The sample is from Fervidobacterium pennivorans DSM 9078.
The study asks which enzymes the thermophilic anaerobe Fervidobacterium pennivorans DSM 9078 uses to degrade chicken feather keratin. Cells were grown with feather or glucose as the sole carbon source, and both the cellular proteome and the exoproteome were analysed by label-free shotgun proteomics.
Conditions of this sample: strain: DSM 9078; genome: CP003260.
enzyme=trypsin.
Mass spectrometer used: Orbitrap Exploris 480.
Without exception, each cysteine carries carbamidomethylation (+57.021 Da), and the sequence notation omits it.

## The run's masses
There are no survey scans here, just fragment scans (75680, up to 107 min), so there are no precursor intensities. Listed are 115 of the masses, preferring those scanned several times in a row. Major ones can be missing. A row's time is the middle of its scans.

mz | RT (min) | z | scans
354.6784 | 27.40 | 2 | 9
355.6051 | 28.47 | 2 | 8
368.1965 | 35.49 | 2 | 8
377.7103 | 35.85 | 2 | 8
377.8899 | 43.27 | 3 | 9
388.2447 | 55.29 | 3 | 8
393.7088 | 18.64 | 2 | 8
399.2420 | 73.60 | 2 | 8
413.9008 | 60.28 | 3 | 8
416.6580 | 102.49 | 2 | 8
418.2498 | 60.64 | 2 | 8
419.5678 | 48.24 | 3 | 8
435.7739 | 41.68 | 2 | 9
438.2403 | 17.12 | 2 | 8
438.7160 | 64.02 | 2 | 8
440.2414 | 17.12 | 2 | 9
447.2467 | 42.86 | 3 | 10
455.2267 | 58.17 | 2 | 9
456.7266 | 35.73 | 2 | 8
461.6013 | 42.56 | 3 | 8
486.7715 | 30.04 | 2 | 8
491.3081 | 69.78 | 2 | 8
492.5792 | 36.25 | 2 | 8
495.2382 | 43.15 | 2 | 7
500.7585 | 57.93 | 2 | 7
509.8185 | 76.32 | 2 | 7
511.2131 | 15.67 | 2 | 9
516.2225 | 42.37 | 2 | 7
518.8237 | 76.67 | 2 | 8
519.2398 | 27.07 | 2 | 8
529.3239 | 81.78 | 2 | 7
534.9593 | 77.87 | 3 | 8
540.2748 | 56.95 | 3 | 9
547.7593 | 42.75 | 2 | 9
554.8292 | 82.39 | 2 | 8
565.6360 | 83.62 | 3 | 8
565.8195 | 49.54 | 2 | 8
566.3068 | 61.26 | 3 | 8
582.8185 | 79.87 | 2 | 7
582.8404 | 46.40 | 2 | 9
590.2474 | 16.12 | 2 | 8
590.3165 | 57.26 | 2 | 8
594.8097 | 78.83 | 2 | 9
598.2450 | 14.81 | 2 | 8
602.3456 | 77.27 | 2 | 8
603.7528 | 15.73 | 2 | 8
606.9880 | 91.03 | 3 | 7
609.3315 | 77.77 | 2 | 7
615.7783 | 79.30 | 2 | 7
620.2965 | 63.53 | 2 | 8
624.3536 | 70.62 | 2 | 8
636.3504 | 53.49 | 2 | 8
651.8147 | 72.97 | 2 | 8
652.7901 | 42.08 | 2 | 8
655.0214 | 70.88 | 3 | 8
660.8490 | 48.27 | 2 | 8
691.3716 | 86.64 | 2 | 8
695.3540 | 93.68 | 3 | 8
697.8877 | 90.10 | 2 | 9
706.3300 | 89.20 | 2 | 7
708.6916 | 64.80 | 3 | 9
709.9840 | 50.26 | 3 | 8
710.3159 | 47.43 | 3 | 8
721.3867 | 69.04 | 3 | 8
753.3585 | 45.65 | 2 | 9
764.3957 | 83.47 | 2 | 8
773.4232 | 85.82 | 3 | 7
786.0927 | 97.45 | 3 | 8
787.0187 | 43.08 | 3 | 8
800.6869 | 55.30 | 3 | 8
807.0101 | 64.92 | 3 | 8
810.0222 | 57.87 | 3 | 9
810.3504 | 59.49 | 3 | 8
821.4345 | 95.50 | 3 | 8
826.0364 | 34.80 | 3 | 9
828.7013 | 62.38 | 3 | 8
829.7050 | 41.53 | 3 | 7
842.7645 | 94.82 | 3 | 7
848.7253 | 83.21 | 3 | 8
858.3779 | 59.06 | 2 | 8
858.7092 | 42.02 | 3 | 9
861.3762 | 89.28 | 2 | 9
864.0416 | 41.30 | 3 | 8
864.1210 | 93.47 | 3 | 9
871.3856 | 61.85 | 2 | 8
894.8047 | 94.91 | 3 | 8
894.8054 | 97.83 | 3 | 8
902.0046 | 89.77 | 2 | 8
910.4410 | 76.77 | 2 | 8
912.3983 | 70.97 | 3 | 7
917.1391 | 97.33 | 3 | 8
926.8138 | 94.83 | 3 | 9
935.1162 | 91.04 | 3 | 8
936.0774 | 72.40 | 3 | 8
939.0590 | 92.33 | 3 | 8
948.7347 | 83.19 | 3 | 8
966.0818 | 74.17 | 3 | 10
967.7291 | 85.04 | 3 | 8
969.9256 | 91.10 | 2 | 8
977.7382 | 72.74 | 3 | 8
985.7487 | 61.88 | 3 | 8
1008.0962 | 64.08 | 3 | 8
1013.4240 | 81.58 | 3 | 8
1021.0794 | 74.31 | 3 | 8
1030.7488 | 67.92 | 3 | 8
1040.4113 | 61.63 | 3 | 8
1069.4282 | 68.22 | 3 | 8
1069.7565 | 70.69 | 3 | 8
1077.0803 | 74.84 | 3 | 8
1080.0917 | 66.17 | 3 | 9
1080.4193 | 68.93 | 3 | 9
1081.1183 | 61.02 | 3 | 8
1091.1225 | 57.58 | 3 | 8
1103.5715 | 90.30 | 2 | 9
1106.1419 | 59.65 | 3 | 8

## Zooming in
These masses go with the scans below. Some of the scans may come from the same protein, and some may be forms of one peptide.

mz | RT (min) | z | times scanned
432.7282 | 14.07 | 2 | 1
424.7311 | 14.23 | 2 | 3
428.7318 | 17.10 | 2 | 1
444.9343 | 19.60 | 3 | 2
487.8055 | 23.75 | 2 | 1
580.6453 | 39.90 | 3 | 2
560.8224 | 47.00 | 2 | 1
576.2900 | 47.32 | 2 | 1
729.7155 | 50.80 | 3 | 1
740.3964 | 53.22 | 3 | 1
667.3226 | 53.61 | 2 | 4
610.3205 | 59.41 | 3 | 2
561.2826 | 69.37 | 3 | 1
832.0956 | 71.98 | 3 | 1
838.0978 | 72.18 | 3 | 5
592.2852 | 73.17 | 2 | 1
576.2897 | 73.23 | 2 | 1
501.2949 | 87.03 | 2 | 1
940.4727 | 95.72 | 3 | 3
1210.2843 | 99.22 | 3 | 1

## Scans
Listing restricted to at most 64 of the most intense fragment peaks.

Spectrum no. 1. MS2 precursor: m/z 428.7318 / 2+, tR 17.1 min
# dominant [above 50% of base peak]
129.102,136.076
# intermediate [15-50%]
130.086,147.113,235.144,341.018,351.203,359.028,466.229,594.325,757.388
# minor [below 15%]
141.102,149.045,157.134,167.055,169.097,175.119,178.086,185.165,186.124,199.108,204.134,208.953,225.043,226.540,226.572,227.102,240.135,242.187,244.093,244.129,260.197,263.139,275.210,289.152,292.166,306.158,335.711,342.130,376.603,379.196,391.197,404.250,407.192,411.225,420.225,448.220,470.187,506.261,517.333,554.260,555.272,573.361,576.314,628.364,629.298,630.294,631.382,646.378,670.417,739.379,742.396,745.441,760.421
Assignment: VYKDFGK, probability 99%
Protein: L-glutamate gamma-semialdehyde dehydrogenase (Ferpe_1995, H9UEV0)
Fragment annotation: y1-H2O at 129.10, y1-NH3 at 130.09, Imm-Y at 136.08, y1 at 147.11, y2-H2O at 186.12, y2 at 204.13, a2 at 235.14, int(KD) at 244.13, b2 at 263.14, y5-NH3^2 at 289.15, int(YK) at 292.17, y3 at 351.20, y6^2 at 379.20, int(KDF) at 391.20, int(YKD) at 407.19, y4-H2O at 448.22, y4 at 466.23, b4 at 506.26, int(YKDF) at 554.26, y5-H2O at 576.31, y5 at 594.33, y6-H2O at 739.38, y6 at 757.39

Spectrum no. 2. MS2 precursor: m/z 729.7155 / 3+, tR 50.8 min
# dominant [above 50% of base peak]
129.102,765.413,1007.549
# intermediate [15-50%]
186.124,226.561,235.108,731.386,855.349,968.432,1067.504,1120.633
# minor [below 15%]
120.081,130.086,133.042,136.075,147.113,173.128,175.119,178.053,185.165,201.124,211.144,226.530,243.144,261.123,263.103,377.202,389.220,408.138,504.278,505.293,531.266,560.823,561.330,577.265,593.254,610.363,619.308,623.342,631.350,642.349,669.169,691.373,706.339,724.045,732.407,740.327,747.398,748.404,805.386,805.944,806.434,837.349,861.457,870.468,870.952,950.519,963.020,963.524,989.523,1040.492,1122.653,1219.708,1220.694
Assignment: DFGKEYDIVIGGKPYKTEK, probability 99%
Protein: L-glutamate gamma-semialdehyde dehydrogenase (Ferpe_1995, H9UEV0)
Fragment annotation: Imm-F at 120.08, y1-H2O at 129.10, y1-NH3 at 130.09, Imm-Y at 136.08, y1 at 147.11, int(GK) at 186.12, a2 at 235.11, int(GGK) at 243.14, int(PY) at 261.12, b2 at 263.10, y3 at 377.20, int(KPY) at 389.22, int(EYD) at 408.14, y9^2 at 504.28, y4 at 505.29, y10^2 at 560.82, b5 at 577.27, y11^2 at 610.36, b11^2 at 619.31, y16^3 at 623.34, y17^3 at 642.35, y18^3 at 691.37, precursor-NH3^3 at 724.05, b6 at 740.33, y6-H2O at 747.40, y6 at 765.41, y14^2 at 805.94, b7-H2O at 837.35, b7 at 855.35, y15-H2O^2 at 861.46, y15^2 at 870.47, y8 at 950.52, y17^2 at 963.02, y17^2 isotope at 963.52, b8 at 968.43, y9 at 1007.55, b9 at 1067.50, y10 at 1120.63, y11 at 1219.71

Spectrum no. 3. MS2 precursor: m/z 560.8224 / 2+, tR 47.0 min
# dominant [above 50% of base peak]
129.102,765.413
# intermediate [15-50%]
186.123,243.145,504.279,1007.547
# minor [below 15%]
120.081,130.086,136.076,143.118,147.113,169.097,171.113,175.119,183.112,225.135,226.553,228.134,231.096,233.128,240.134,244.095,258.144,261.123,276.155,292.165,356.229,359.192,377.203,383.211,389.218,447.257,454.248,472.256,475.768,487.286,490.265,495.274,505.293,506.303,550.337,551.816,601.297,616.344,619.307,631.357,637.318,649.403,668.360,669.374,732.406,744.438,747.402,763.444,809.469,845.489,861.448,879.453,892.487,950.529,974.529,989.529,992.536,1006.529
Relative to scan 2, the neutral mass is about 1066.49 Da lighter. Shared peaks include that scan's y1, y3, y4, y6, y8, y9 and y9^2.
Assignment: IGGKPYKTEK, probability 99%
Protein: L-glutamate gamma-semialdehyde dehydrogenase (Ferpe_1995, H9UEV0)
Fragment annotation: y1-H2O at 129.10, y1-NH3 at 130.09, Imm-Y at 136.08, a2 at 143.12, y1 at 147.11, b2 at 171.11, int(GK) at 186.12, b3 at 228.13, int(TE) at 231.10, int(PY-CO) at 233.13, int(GGK) at 243.15, y2-H2O at 258.14, int(PY) at 261.12, y2 at 276.16, int(YK) at 292.17, b4 at 356.23, y3-H2O at 359.19, y3 at 377.20, y6^2 at 383.21, int(KPY) at 389.22, y7^2 at 447.26, y8^2 at 475.77, y4-H2O at 487.29, int(PYKT) at 490.27, y9-H2O^2 at 495.27, y9^2 at 504.28, y4 at 505.29, precursor-H2O^2 at 551.82, b6 at 616.34, int(PYKTE) at 619.31, y5 at 668.36, b7 at 744.44, y6-H2O at 747.40, y6 at 765.41, b8 at 845.49, y8 at 950.53, b9 at 974.53, y9 at 1007.55

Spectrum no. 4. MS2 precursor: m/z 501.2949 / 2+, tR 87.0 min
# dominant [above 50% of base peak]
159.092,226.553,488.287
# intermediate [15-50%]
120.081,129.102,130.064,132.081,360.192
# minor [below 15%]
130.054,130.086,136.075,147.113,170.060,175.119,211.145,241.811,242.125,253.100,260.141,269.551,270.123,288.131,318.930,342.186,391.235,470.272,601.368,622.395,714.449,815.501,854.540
Assignment: WTIIPPFK, probability 99%
Protein: L-glutamate gamma-semialdehyde dehydrogenase (Ferpe_1995, H9UEV0)
Fragment annotation: Imm-F at 120.08, y1-H2O at 129.10, y1-NH3 at 130.09, y1 at 147.11, Imm-W at 159.09, int(IP) at 211.15, a2 at 260.14, b2-H2O at 270.12, b2 at 288.13, y3 at 391.24, y4-H2O at 470.27, y4 at 488.29, y5 at 601.37, y6 at 714.45, y7 at 815.50

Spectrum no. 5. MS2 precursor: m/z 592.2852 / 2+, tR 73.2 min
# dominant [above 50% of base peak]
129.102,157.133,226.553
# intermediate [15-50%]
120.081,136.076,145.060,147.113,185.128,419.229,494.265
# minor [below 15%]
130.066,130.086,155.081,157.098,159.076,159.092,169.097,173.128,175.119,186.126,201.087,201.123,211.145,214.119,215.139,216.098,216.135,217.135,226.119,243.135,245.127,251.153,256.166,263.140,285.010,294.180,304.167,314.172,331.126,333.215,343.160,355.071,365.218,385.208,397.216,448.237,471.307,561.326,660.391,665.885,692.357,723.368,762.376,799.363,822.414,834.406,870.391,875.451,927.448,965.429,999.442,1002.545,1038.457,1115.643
Assignment: ALEAAW(+31.99)EAYK, probability 35%
Protein: a variant or close relative of L-glutamate gamma-semialdehyde dehydrogenase (Ferpe_1995, H9UEV0), if the peptide is right
Fragment annotation: y1-H2O at 129.10, y1-NH3 at 130.09, Imm-Y at 136.08, y1 at 147.11, a2 at 157.13, Imm-W at 159.09, b2 at 185.13, b3 at 314.17, b4 at 385.21, y6 at 799.36, y7 at 870.39, y8 at 999.44

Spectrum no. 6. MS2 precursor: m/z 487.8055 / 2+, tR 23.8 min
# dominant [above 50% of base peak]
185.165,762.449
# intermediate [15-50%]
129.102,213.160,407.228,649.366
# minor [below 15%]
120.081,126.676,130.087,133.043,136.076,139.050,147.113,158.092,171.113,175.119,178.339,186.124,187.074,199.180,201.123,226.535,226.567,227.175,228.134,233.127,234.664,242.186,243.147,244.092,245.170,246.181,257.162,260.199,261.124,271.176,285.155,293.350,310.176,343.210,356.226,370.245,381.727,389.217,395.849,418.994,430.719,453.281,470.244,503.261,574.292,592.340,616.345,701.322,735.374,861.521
Assignment: IVIGGKPYK, probability 99%
Protein: L-glutamate gamma-semialdehyde dehydrogenase (Ferpe_1995, H9UEV0)
Fragment annotation: y1-H2O at 129.10, y1-NH3 at 130.09, Imm-Y at 136.08, y1 at 147.11, int(IG) at 171.11, a2 at 185.17, int(GK) at 186.12, b2 at 213.16, int(IGG) at 228.13, int(PY-CO) at 233.13, int(GGK) at 243.15, int(PY) at 261.12, y2 at 310.18, int(IGGK) at 356.23, y7^2 at 381.73, y3-H2O at 389.22, y3 at 407.23, y5 at 592.34, y6 at 649.37, y7 at 762.45, y8 at 861.52

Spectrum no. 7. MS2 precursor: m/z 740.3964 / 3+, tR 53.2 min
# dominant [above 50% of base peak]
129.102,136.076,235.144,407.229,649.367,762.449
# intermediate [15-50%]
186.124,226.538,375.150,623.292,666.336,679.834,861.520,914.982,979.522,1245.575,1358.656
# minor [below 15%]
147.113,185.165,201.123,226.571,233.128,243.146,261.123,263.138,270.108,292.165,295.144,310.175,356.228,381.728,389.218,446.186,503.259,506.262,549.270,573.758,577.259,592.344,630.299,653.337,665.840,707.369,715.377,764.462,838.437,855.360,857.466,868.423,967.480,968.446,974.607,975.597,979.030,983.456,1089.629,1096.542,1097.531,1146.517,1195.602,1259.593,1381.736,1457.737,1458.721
Compared with scan 6, the neutral mass is about 1244.57 Da heavier. Shared peaks include scan 6's y1, y2, y3, y5, y6, y7, y7^2 and y8. Shifted by that mass: that scan's b2 to 1457.74 (b12 here).
Assignment: VYKDFGKEYDIVIGGKPYK, probability 99%
Protein: L-glutamate gamma-semialdehyde dehydrogenase (Ferpe_1995, H9UEV0)
Fragment annotation: y1-H2O at 129.10, Imm-Y at 136.08, y1 at 147.11, int(GK) at 186.12, int(PY-CO) at 233.13, a2 at 235.14, int(GGK) at 243.15, int(PY) at 261.12, b2 at 263.14, y2-H2O at 292.17, y2 at 310.18, int(IGGK) at 356.23, y7^2 at 381.73, y3-H2O at 389.22, y3 at 407.23, b4 at 506.26, y5 at 592.34, b10^2 at 623.29, y6 at 649.37, b11^2 at 679.83, y18^3 at 707.37, y7 at 762.45, b7 at 838.44, y15^2 at 857.47, y8 at 861.52, y16^2 at 914.98, b8 at 967.48, y9 at 974.61, y17^2 at 979.03, y10 at 1089.63, b10 at 1245.58, b11 at 1358.66, y12 at 1381.74, b12 at 1457.74

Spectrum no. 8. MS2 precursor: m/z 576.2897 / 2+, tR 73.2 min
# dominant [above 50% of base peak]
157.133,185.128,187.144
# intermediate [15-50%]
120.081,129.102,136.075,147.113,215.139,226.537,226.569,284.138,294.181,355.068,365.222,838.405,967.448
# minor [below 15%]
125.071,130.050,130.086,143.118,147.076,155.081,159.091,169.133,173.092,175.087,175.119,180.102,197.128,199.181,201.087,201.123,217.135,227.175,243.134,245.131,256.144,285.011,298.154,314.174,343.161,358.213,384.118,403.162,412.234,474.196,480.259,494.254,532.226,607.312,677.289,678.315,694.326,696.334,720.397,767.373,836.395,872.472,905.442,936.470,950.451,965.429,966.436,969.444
Assignment: ALEAAWEAYK, probability 99%
Protein: a variant or close relative of L-glutamate gamma-semialdehyde dehydrogenase (Ferpe_1995, H9UEV0)
Fragment annotation: y1-H2O at 129.10, y1-NH3 at 130.09, Imm-Y at 136.08, y1 at 147.11, a2 at 157.13, Imm-W at 159.09, b2 at 185.13, b3 at 314.17, y5-H2O at 678.32, y5 at 696.33, y6 at 767.37, y7 at 838.41, y8 at 967.45

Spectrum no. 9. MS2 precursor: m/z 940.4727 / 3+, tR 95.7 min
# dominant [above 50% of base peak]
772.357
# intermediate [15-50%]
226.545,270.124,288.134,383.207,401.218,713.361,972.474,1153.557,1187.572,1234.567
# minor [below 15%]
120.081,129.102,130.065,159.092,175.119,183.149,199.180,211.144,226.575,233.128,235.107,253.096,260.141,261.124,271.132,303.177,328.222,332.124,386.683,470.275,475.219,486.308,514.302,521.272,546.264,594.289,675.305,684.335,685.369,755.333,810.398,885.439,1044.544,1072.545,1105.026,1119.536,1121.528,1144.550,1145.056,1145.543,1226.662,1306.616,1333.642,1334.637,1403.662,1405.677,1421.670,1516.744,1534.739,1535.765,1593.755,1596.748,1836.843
Assignment: WTIIPPFKNEPYVDFSIPENEQR, probability 99%
Protein: L-glutamate gamma-semialdehyde dehydrogenase (Ferpe_1995, H9UEV0)
Fragment annotation: Imm-F at 120.08, Imm-W at 159.09, y1 at 175.12, int(IP-CO) at 183.15, int(IP) at 211.14, int(PY-CO) at 233.13, int(FS) at 235.11, a2 at 260.14, int(PY) at 261.12, b2-H2O at 270.12, b2 at 288.13, y2 at 303.18, int(TII) at 328.22, b3-H2O at 383.21, y6^2 at 386.68, b3 at 401.22, int(PPFK) at 470.28, int(PYVD) at 475.22, a4 at 486.31, b4 at 514.30, y4 at 546.26, y5 at 675.31, int(PPFKNE) at 713.36, y6-NH3 at 755.33, y6 at 772.36, y7 at 885.44, y8 at 972.47, y18^2 at 1105.03, y9 at 1119.54, y19-H2O^2 at 1144.55, y19-H2O^2 isotope at 1145.06, y19^2 at 1153.56, b10 at 1226.66, y10 at 1234.57, y11 at 1333.64, y13 at 1593.76, y15 at 1836.84

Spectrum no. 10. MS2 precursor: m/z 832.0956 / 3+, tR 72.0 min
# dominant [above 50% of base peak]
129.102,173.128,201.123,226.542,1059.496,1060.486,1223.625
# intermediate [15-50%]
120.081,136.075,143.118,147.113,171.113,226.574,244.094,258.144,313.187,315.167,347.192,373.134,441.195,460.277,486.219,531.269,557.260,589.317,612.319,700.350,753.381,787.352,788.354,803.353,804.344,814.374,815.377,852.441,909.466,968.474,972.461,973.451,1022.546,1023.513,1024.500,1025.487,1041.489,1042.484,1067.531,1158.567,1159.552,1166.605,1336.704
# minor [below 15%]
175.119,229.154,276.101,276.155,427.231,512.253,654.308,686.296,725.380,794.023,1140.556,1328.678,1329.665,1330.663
Assignment: SINPSKPDEVVGIVSSANE(-18.01)ELAEK, probability 40%; alternatively SINPSKPDEVVGIVSS(-18.01)ANEELAEK, probability 40%
Protein: L-glutamate gamma-semialdehyde dehydrogenase (Ferpe_1995, H9UEV0), if the peptide is right
Fragment annotation (first sequence): y1-H2O at 129.10, int(GI-CO) at 143.12, y1 at 147.11, int(GI) at 171.11, a2 at 173.13, b2 at 201.12, y2-H2O at 258.14, y2 at 276.16, int(PSK) at 313.19, b3 at 315.17, y3 at 347.19, int(NPSK) at 427.23, int(PDEV) at 441.20, y4 at 460.28, y5 at 589.32, b12^2 at 612.32, int(PSKPDE) at 654.31, y6 at 700.35, b9 at 968.47, y9 at 972.46, y10-H2O at 1041.49, y10-H2O isotope at 1042.48, y10 at 1059.50, b10 at 1067.53, y11-H2O at 1140.56, y11 at 1158.57, b11 at 1166.61, b12 at 1223.63, y13 at 1328.68, b13 at 1336.70

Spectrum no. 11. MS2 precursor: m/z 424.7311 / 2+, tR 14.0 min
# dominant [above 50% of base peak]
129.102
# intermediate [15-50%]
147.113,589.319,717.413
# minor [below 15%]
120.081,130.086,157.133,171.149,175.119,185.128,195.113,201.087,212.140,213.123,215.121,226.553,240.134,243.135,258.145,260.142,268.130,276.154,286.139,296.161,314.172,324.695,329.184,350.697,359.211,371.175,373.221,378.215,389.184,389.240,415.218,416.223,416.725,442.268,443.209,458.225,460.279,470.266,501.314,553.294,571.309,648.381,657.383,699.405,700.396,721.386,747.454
Assignment: MKEALEK, probability 99%
Protein: L-glutamate gamma-semialdehyde dehydrogenase (Ferpe_1995, H9UEV0)
Fragment annotation: y1-H2O at 129.10, y1-NH3 at 130.09, y1 at 147.11, int(AL-CO) at 157.13, int(AL) at 185.13, int(EA) at 201.09, int(LE) at 243.14, y2-H2O at 258.15, b2 at 260.14, y2 at 276.15, int(EAL-H2O) at 296.16, int(EAL) at 314.17, int(KEA) at 329.18, y6-NH3^2 at 350.70, y6^2 at 359.21, b3-H2O at 371.18, b3 at 389.18, y3 at 389.24, y4-H2O at 442.27, y4 at 460.28, y5-H2O at 571.31, y5 at 589.32, y6-H2O at 699.41, y6 at 717.41

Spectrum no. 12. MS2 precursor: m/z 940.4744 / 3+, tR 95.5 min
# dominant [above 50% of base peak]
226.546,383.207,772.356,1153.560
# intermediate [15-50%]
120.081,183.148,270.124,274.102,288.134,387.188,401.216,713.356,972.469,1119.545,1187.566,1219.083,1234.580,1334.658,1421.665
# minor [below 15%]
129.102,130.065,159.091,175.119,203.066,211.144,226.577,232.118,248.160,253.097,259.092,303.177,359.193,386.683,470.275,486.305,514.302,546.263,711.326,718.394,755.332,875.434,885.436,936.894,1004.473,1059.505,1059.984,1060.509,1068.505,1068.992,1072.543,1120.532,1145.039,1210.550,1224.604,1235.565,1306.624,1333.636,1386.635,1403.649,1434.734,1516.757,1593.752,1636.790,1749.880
Same precursor as scan 9 and at about the same time. The peaks in common include scan 9's y6^2, y7, y8, y9, y10, y11, y13 and y19^2.
Assignment: WTIIPPFKNEPYVDFSIPENEQR, probability 99%
Protein: L-glutamate gamma-semialdehyde dehydrogenase (Ferpe_1995, H9UEV0)
Fragment annotation: Imm-F at 120.08, Imm-W at 159.09, y1 at 175.12, int(IP-CO) at 183.15, int(IP) at 211.14, b2-H2O at 270.12, b2 at 288.13, y2 at 303.18, b3-H2O at 383.21, y6^2 at 386.68, b3 at 401.22, int(PPFK) at 470.28, a4 at 486.31, b4 at 514.30, y4 at 546.26, int(PPFKNE) at 713.36, y6-NH3 at 755.33, y6 at 772.36, y7 at 885.44, y8 at 972.47, y9 at 1119.55, y19-NH3^2 at 1145.04, y19^2 at 1153.56, y10 at 1234.58, y11 at 1333.64, y13 at 1593.75

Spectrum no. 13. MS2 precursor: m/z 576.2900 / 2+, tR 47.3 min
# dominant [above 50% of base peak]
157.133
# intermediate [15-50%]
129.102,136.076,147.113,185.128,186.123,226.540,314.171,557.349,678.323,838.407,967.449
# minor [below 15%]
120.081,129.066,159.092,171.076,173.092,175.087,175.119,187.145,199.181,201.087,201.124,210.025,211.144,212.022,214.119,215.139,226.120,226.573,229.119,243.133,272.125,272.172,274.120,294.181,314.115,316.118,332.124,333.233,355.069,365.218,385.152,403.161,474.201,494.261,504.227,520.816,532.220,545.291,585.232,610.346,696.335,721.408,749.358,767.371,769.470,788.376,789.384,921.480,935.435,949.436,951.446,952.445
The same precursor as scan 8, but 26 min earlier. Recurring here: scan 8's b2, b3, y1, y5, y6, y7 and y8.
Assignment: ALEAAWEAYK, probability 99%
Protein: a variant or close relative of L-glutamate gamma-semialdehyde dehydrogenase (Ferpe_1995, H9UEV0)
Fragment annotation: y1-H2O at 129.10, Imm-Y at 136.08, y1 at 147.11, a2 at 157.13, Imm-W at 159.09, int(EA-CO) at 173.09, b2 at 185.13, int(EA) at 201.09, int(LE-CO) at 215.14, int(LE) at 243.13, int(EAA) at 272.13, b3 at 314.17, y5-H2O at 678.32, y5 at 696.34, y6-H2O at 749.36, y6 at 767.37, y7 at 838.41, y8-H2O at 949.44, y8 at 967.45

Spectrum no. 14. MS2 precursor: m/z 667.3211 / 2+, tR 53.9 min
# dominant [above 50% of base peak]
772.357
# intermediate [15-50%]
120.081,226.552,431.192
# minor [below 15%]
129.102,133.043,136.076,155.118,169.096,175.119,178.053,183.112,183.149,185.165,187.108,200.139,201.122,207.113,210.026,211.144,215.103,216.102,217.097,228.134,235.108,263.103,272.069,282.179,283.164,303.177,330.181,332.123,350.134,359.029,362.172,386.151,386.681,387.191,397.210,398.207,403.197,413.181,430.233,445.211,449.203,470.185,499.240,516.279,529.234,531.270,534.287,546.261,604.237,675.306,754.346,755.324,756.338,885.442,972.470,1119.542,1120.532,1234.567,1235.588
Against scan 9, the neutral mass is about 1485.77 Da lighter. Shared peaks include that scan's y4, y5, y6, y6^2, y7, y8, y9 and y10.
Assignment: VDFSIPENEQR, probability 99%
Protein: L-glutamate gamma-semialdehyde dehydrogenase (Ferpe_1995, H9UEV0)
Fragment annotation: Imm-F at 120.08, y1 at 175.12, int(SI-H2O) at 183.11, int(IP-CO) at 183.15, a2 at 187.11, int(SI) at 201.12, int(FS-CO) at 207.11, int(IP) at 211.14, b2 at 215.10, int(FS-H2O) at 217.10, int(FS) at 235.11, int(DF) at 263.10, y2 at 303.18, int(DFS-H2O) at 332.12, int(DFS) at 350.13, b3 at 362.17, y6^2 at 386.68, b4-H2O at 431.19, b4 at 449.20, int(PENE) at 470.19, y4-NH3 at 529.23, y4 at 546.26, y5 at 675.31, y6-H2O at 754.35, y6-NH3 at 755.32, y6 at 772.36, y7 at 885.44, y8 at 972.47, y9 at 1119.54, y10 at 1234.57

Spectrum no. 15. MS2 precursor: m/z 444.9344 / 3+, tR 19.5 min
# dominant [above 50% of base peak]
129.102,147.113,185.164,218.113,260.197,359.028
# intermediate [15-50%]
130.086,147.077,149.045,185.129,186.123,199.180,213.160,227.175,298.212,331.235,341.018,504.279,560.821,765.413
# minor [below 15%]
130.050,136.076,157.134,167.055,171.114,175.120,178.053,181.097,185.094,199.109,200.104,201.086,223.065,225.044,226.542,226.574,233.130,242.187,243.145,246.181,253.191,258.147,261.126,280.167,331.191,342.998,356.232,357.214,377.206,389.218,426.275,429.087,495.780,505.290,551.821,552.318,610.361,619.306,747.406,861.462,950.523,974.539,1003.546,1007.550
Relative to scan 3, this peptide measures about 212.15 Da heavier. Recurring here: scan 3's y1, y3, y6, y8, y9 and y9^2.
Assignment: IVIGGKPYKTEK, probability 99%
Protein: L-glutamate gamma-semialdehyde dehydrogenase (Ferpe_1995, H9UEV0)
Fragment annotation: y1-H2O at 129.10, y1-NH3 at 130.09, Imm-Y at 136.08, y1 at 147.11, a2 at 185.16, b2 at 213.16, int(GGK) at 243.15, y2-H2O at 258.15, y3 at 377.21, int(KPY) at 389.22, y9^2 at 504.28, y10-H2O^2 at 551.82, y10-H2O^2 isotope at 552.32, y10^2 at 560.82, int(PYKTE) at 619.31, y6-H2O at 747.41, y6 at 765.41, y8 at 950.52, y9 at 1007.55

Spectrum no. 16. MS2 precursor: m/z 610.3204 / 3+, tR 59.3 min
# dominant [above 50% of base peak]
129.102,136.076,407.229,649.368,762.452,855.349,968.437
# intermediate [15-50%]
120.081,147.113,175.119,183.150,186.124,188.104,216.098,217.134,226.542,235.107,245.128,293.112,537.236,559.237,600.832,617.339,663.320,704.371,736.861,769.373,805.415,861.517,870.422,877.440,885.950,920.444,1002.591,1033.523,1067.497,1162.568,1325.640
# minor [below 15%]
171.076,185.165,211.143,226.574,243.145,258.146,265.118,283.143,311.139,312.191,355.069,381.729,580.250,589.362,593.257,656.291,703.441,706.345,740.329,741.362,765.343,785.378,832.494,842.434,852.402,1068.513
Relative to scan 2, the neutral mass is about 358.19 Da lighter. Recurring here: scan 2's b6, b7, b8, b9 and y1. Moved by the same mass, divided by the ion's charge: scan 2's y6 to 407.23 (y3 here), y9 to 649.37 (y6 here), y10 to 762.45 (y7 here), y10^2 to 381.73 (y7^2 here), y11 to 861.52 (y8 here).
Assignment: DFGKEYDIVIGGKPYK, probability 90%
Protein: L-glutamate gamma-semialdehyde dehydrogenase (Ferpe_1995, H9UEV0)
Fragment annotation: Imm-F at 120.08, y1-H2O at 129.10, Imm-Y at 136.08, y1 at 147.11, b4-NH3^2 at 216.10, a2 at 235.11, int(GGK) at 243.15, y7^2 at 381.73, y3 at 407.23, y6 at 649.37, b6 at 740.33, y7 at 762.45, b7 at 855.35, y8 at 861.52, b8 at 968.44, b9 at 1067.50, b10-H2O at 1162.57

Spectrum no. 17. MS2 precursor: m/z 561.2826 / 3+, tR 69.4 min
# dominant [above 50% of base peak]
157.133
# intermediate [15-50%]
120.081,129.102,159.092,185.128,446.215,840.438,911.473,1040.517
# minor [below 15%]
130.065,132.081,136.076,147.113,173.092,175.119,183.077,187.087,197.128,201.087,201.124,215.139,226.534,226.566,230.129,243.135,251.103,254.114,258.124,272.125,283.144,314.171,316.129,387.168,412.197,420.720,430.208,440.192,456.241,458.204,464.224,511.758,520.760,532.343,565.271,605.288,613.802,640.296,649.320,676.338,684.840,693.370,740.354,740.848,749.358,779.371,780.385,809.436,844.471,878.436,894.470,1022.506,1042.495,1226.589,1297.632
Against scan 13, this peptide measures about 530.26 Da heavier. Recurring here: scan 13's b2 and b3. Moved by the same mass: scan 13's y5 to 1226.59 (y9 here), y6 to 1297.63 (y10 here).
Assignment: ALEAAWEAYKTWSR, probability 99%
Protein: a variant or close relative of L-glutamate gamma-semialdehyde dehydrogenase (Ferpe_1995, H9UEV0)
Fragment annotation: Imm-Y at 136.08, a2 at 157.13, Imm-W at 159.09, int(EA-CO) at 173.09, y1 at 175.12, int(EA-H2O) at 183.08, b2 at 185.13, int(EA) at 201.09, int(LE-CO) at 215.14, int(AW-CO) at 230.13, int(LE) at 243.14, int(EAA-H2O) at 254.11, int(AW) at 258.12, int(EAA) at 272.13, b3 at 314.17, int(WE) at 316.13, int(AWE) at 387.17, y6^2 at 420.72, b5 at 456.24, int(EAAW) at 458.20, y8-H2O^2 at 511.76, y8^2 at 520.76, y9-NH3^2 at 605.29, y9^2 at 613.80, y10^2 at 649.32, y11^2 at 684.84, y12-H2O^2 at 740.35, y12-NH3^2 at 740.85, y12^2 at 749.36, y6 at 840.44, y7 at 911.47, y8-H2O at 1022.51, y8 at 1040.52, y9 at 1226.59, y10 at 1297.63

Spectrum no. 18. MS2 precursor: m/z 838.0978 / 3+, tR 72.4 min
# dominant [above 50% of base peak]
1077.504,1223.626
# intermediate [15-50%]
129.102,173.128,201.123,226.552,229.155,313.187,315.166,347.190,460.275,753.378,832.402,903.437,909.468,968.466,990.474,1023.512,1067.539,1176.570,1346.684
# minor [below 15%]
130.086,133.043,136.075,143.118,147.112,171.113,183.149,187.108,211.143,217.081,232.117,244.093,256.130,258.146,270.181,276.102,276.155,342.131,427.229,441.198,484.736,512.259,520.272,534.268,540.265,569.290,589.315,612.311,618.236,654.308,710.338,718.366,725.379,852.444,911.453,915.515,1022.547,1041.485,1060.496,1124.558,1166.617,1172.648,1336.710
Assignment: SINPSKPDEVVGIVSSANEELAEK, probability 99%
Protein: L-glutamate gamma-semialdehyde dehydrogenase (Ferpe_1995, H9UEV0)
Fragment annotation: y1-H2O at 129.10, y1-NH3 at 130.09, int(GI-CO) at 143.12, y1 at 147.11, int(GI) at 171.11, a2 at 173.13, int(VS) at 187.11, b2 at 201.12, int(NE) at 244.09, y2-H2O at 258.15, int(VGI) at 270.18, y2 at 276.16, int(PSK) at 313.19, b3 at 315.17, int(PDE) at 342.13, y3 at 347.19, int(NPSK) at 427.23, int(PDEV) at 441.20, y4 at 460.28, b9^2 at 484.74, b10^2 at 534.27, int(PDEVV) at 540.27, y5 at 589.32, b12^2 at 612.31, int(PSKPDE) at 654.31, y6 at 718.37, y7 at 832.40, y8 at 903.44, b9 at 968.47, y9 at 990.47, b10 at 1067.54, y10 at 1077.50, b11 at 1166.62, y11 at 1176.57, b12 at 1223.63, b13 at 1336.71, y13 at 1346.68

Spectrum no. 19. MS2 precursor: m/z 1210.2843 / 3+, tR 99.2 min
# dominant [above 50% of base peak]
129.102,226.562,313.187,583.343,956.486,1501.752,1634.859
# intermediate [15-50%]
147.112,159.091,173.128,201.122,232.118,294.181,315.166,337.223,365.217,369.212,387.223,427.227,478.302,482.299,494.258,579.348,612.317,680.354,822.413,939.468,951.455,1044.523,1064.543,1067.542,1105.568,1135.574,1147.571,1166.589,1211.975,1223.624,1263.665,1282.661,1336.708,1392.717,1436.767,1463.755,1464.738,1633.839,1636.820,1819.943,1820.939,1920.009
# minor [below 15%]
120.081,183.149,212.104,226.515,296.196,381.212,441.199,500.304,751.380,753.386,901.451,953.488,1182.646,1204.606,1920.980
Relative to scan 18, the neutral mass is about 1116.56 Da heavier. Recurring here: that scan's b2, b3, b10, b12, b12^2, b13 and y1. Shifted by that mass: that scan's y2 to 1392.72 (y12 here), y3 to 1463.76 (y13 here).
Assignment: SINPSKPDEVVGIVSSANEELAEKALEAAWEAFK, probability 99%
Protein: L-glutamate gamma-semialdehyde dehydrogenase (Ferpe_1995, H9UEV0)
Fragment annotation: Imm-F at 120.08, y1-H2O at 129.10, y1 at 147.11, Imm-W at 159.09, a2 at 173.13, b2 at 201.12, y2 at 294.18, int(PSK) at 313.19, b3 at 315.17, y3 at 365.22, int(IVSS) at 387.22, int(NPSK) at 427.23, int(PDEV) at 441.20, y4 at 494.26, b12^2 at 612.32, y6 at 751.38, b15-NH3^2 at 753.39, y7 at 822.41, y8 at 951.46, b19-H2O^2 at 953.49, y9 at 1064.54, b10 at 1067.54, y31^3 at 1105.57, y10 at 1135.57, b11 at 1166.59, precursor-NH3^3 at 1204.61, b12 at 1223.62, y11 at 1263.67, b13 at 1336.71, y12 at 1392.72, y13 at 1463.76, y28^2 at 1501.75

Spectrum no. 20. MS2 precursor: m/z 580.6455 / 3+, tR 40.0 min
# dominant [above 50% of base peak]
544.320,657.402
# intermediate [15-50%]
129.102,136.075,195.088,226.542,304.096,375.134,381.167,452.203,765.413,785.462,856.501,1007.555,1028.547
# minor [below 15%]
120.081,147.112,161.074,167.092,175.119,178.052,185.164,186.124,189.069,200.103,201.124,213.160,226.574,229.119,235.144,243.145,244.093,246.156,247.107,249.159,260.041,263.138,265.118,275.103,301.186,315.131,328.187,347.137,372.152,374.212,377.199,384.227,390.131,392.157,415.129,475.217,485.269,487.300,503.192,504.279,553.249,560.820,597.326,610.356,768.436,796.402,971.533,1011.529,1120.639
Compared with scan 15, the neutral mass is about 407.13 Da heavier. Shared peaks include scan 15's y1, y3, y6, y9, y9^2 and y10^2.
Assignment: EYDIVIGGKPYKTEK, probability 90%
Protein: L-glutamate gamma-semialdehyde dehydrogenase (Ferpe_1995, H9UEV0)
Fragment annotation: y1-H2O at 129.10, Imm-Y at 136.08, y1 at 147.11, a2 at 265.12, b2-H2O at 275.10, y3 at 377.20, b3-H2O at 390.13, y9^2 at 504.28, y10^2 at 560.82, y11^2 at 610.36, y6 at 765.41, y9 at 1007.56, y10 at 1120.64

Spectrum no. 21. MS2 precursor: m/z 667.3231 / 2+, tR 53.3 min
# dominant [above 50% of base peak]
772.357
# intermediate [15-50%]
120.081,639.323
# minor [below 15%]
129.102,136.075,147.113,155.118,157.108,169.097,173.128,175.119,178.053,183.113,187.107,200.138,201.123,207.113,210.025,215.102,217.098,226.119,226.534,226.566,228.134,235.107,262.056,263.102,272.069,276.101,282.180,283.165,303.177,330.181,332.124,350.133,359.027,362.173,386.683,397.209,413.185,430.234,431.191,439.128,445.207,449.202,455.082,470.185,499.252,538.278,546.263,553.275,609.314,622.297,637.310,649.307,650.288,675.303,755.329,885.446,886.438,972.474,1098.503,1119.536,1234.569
Same precursor as scan 14. Recurring here: scan 14's y4, y5, y6, y6^2, y7, y8, y9 and y10.
Assignment: VDFSIPENEQR, probability 99%
Protein: L-glutamate gamma-semialdehyde dehydrogenase (Ferpe_1995, H9UEV0)
Fragment annotation: Imm-F at 120.08, y1-H2O at 157.11, int(SI-CO) at 173.13, y1 at 175.12, int(SI-H2O) at 183.11, a2 at 187.11, int(SI) at 201.12, int(FS-CO) at 207.11, b2 at 215.10, int(FS-H2O) at 217.10, int(FS) at 235.11, int(DF) at 263.10, y2 at 303.18, int(DFS-H2O) at 332.12, int(DFS) at 350.13, b3 at 362.17, y6^2 at 386.68, b4-H2O at 431.19, b4 at 449.20, int(PENE) at 470.19, y4 at 546.26, y5 at 675.30, y6-NH3 at 755.33, y6 at 772.36, y7 at 885.45, y8 at 972.47, y9 at 1119.54, y10 at 1234.57

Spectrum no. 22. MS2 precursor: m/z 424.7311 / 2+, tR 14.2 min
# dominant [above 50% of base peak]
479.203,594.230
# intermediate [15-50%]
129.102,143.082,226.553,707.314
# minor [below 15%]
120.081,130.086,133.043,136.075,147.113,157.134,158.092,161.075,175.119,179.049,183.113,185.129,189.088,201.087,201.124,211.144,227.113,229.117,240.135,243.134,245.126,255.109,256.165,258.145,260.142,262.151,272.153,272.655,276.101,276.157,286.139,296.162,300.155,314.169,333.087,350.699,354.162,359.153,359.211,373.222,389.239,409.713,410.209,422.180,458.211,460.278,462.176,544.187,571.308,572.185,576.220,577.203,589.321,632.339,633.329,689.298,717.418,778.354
Same precursor as scan 11 and at about the same time. The peaks in common include scan 11's b2, y1, y2, y3, y4, y5, y6 and y6^2.
Assignment: MKEALEK, probability 99%
Protein: L-glutamate gamma-semialdehyde dehydrogenase (Ferpe_1995, H9UEV0)
Fragment annotation: y1-H2O at 129.10, y1-NH3 at 130.09, y1 at 147.11, y2-H2O at 258.15, b2 at 260.14, y2 at 276.16, y6-NH3^2 at 350.70, y6^2 at 359.21, y3 at 389.24, y4 at 460.28, y5-H2O at 571.31, y5 at 589.32, y6 at 717.42

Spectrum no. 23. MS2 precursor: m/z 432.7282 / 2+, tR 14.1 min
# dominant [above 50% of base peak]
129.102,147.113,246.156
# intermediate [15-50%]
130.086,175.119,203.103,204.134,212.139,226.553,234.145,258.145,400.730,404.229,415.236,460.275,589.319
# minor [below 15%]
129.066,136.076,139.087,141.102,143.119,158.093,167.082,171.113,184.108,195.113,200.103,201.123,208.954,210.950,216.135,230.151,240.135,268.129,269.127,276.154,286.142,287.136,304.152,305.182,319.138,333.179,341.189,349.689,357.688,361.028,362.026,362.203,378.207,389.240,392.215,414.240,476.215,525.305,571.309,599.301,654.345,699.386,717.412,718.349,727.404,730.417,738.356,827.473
Against scan 11, this peptide measures about 15.99 Da heavier. Recurring here: that scan's y1, y2, y3, y4, y5 and y6.
Assignment: M(+15.99)KEALEK, probability 99%
Protein: L-glutamate gamma-semialdehyde dehydrogenase (Ferpe_1995, H9UEV0)
Fragment annotation: y1-H2O at 129.10, y1-NH3 at 130.09, y1 at 147.11, b2-CH4SO at 212.14, y2-H2O at 258.15, y2 at 276.15, y3 at 389.24, precursor-CH4SO^2 at 400.73, y4 at 460.28, b4 at 476.22, b5-CH4SO at 525.31, y5-H2O at 571.31, y5 at 589.32, b6-CH4SO at 654.35, y6 at 717.41, b6 at 718.35

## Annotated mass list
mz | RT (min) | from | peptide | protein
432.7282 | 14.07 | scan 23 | M(+15.99)KEALEK | L-glutamate gamma-semialdehyde dehydrogenase (H9UEV0)
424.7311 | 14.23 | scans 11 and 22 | MKEALEK | L-glutamate gamma-semialdehyde dehydrogenase (H9UEV0)
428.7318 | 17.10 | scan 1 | VYKDFGK | L-glutamate gamma-semialdehyde dehydrogenase (H9UEV0)
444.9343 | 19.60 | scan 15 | IVIGGKPYKTEK | L-glutamate gamma-semialdehyde dehydrogenase (H9UEV0)
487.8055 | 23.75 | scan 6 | IVIGGKPYK | L-glutamate gamma-semialdehyde dehydrogenase (H9UEV0)
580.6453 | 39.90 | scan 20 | EYDIVIGGKPYKTEK | L-glutamate gamma-semialdehyde dehydrogenase (H9UEV0)
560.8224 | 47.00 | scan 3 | IGGKPYKTEK | L-glutamate gamma-semialdehyde dehydrogenase (H9UEV0)
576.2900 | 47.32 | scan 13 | ALEAAWEAYK | a variant or close relative of L-glutamate gamma-semialdehyde dehydrogenase (H9UEV0)
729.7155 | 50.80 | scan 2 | DFGKEYDIVIGGKPYKTEK | L-glutamate gamma-semialdehyde dehydrogenase (H9UEV0)
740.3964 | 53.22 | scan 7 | VYKDFGKEYDIVIGGKPYK | L-glutamate gamma-semialdehyde dehydrogenase (H9UEV0)
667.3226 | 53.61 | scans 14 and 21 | VDFSIPENEQR | L-glutamate gamma-semialdehyde dehydrogenase (H9UEV0)
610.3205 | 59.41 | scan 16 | DFGKEYDIVIGGKPYK | L-glutamate gamma-semialdehyde dehydrogenase (H9UEV0)
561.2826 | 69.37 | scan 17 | ALEAAWEAYKTWSR | a variant or close relative of L-glutamate gamma-semialdehyde dehydrogenase (H9UEV0)
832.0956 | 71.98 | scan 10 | SINPSKPDEVVGIVSSANE(-18.01)ELAEK (only a guess) | L-glutamate gamma-semialdehyde dehydrogenase (H9UEV0), if the peptide is right
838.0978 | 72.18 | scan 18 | SINPSKPDEVVGIVSSANEELAEK | L-glutamate gamma-semialdehyde dehydrogenase (H9UEV0)
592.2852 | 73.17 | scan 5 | ALEAAW(+31.99)EAYK (only a guess) | a variant or close relative of L-glutamate gamma-semialdehyde dehydrogenase (H9UEV0), if the peptide is right
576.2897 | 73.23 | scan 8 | ALEAAWEAYK | a variant or close relative of L-glutamate gamma-semialdehyde dehydrogenase (H9UEV0)
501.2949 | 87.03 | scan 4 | WTIIPPFK | L-glutamate gamma-semialdehyde dehydrogenase (H9UEV0)
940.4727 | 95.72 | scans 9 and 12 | WTIIPPFKNEPYVDFSIPENEQR | L-glutamate gamma-semialdehyde dehydrogenase (H9UEV0)
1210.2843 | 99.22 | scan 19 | SINPSKPDEVVGIVSSANEELAEKALEAAWEAFK | L-glutamate gamma-semialdehyde dehydrogenase (H9UEV0)

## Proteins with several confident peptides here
- Scans 1, 2, 3, 4, 6, 7, 8, 9, 11, 12, 13, 14, 15, 16, 17, 18, 19, 20, 21, 22 and 23: 16 peptides of L-glutamate gamma-semialdehyde dehydrogenase (Ferpe_1995, H9UEV0) or of its close relatives. Scans 5 and 10 may belong here too.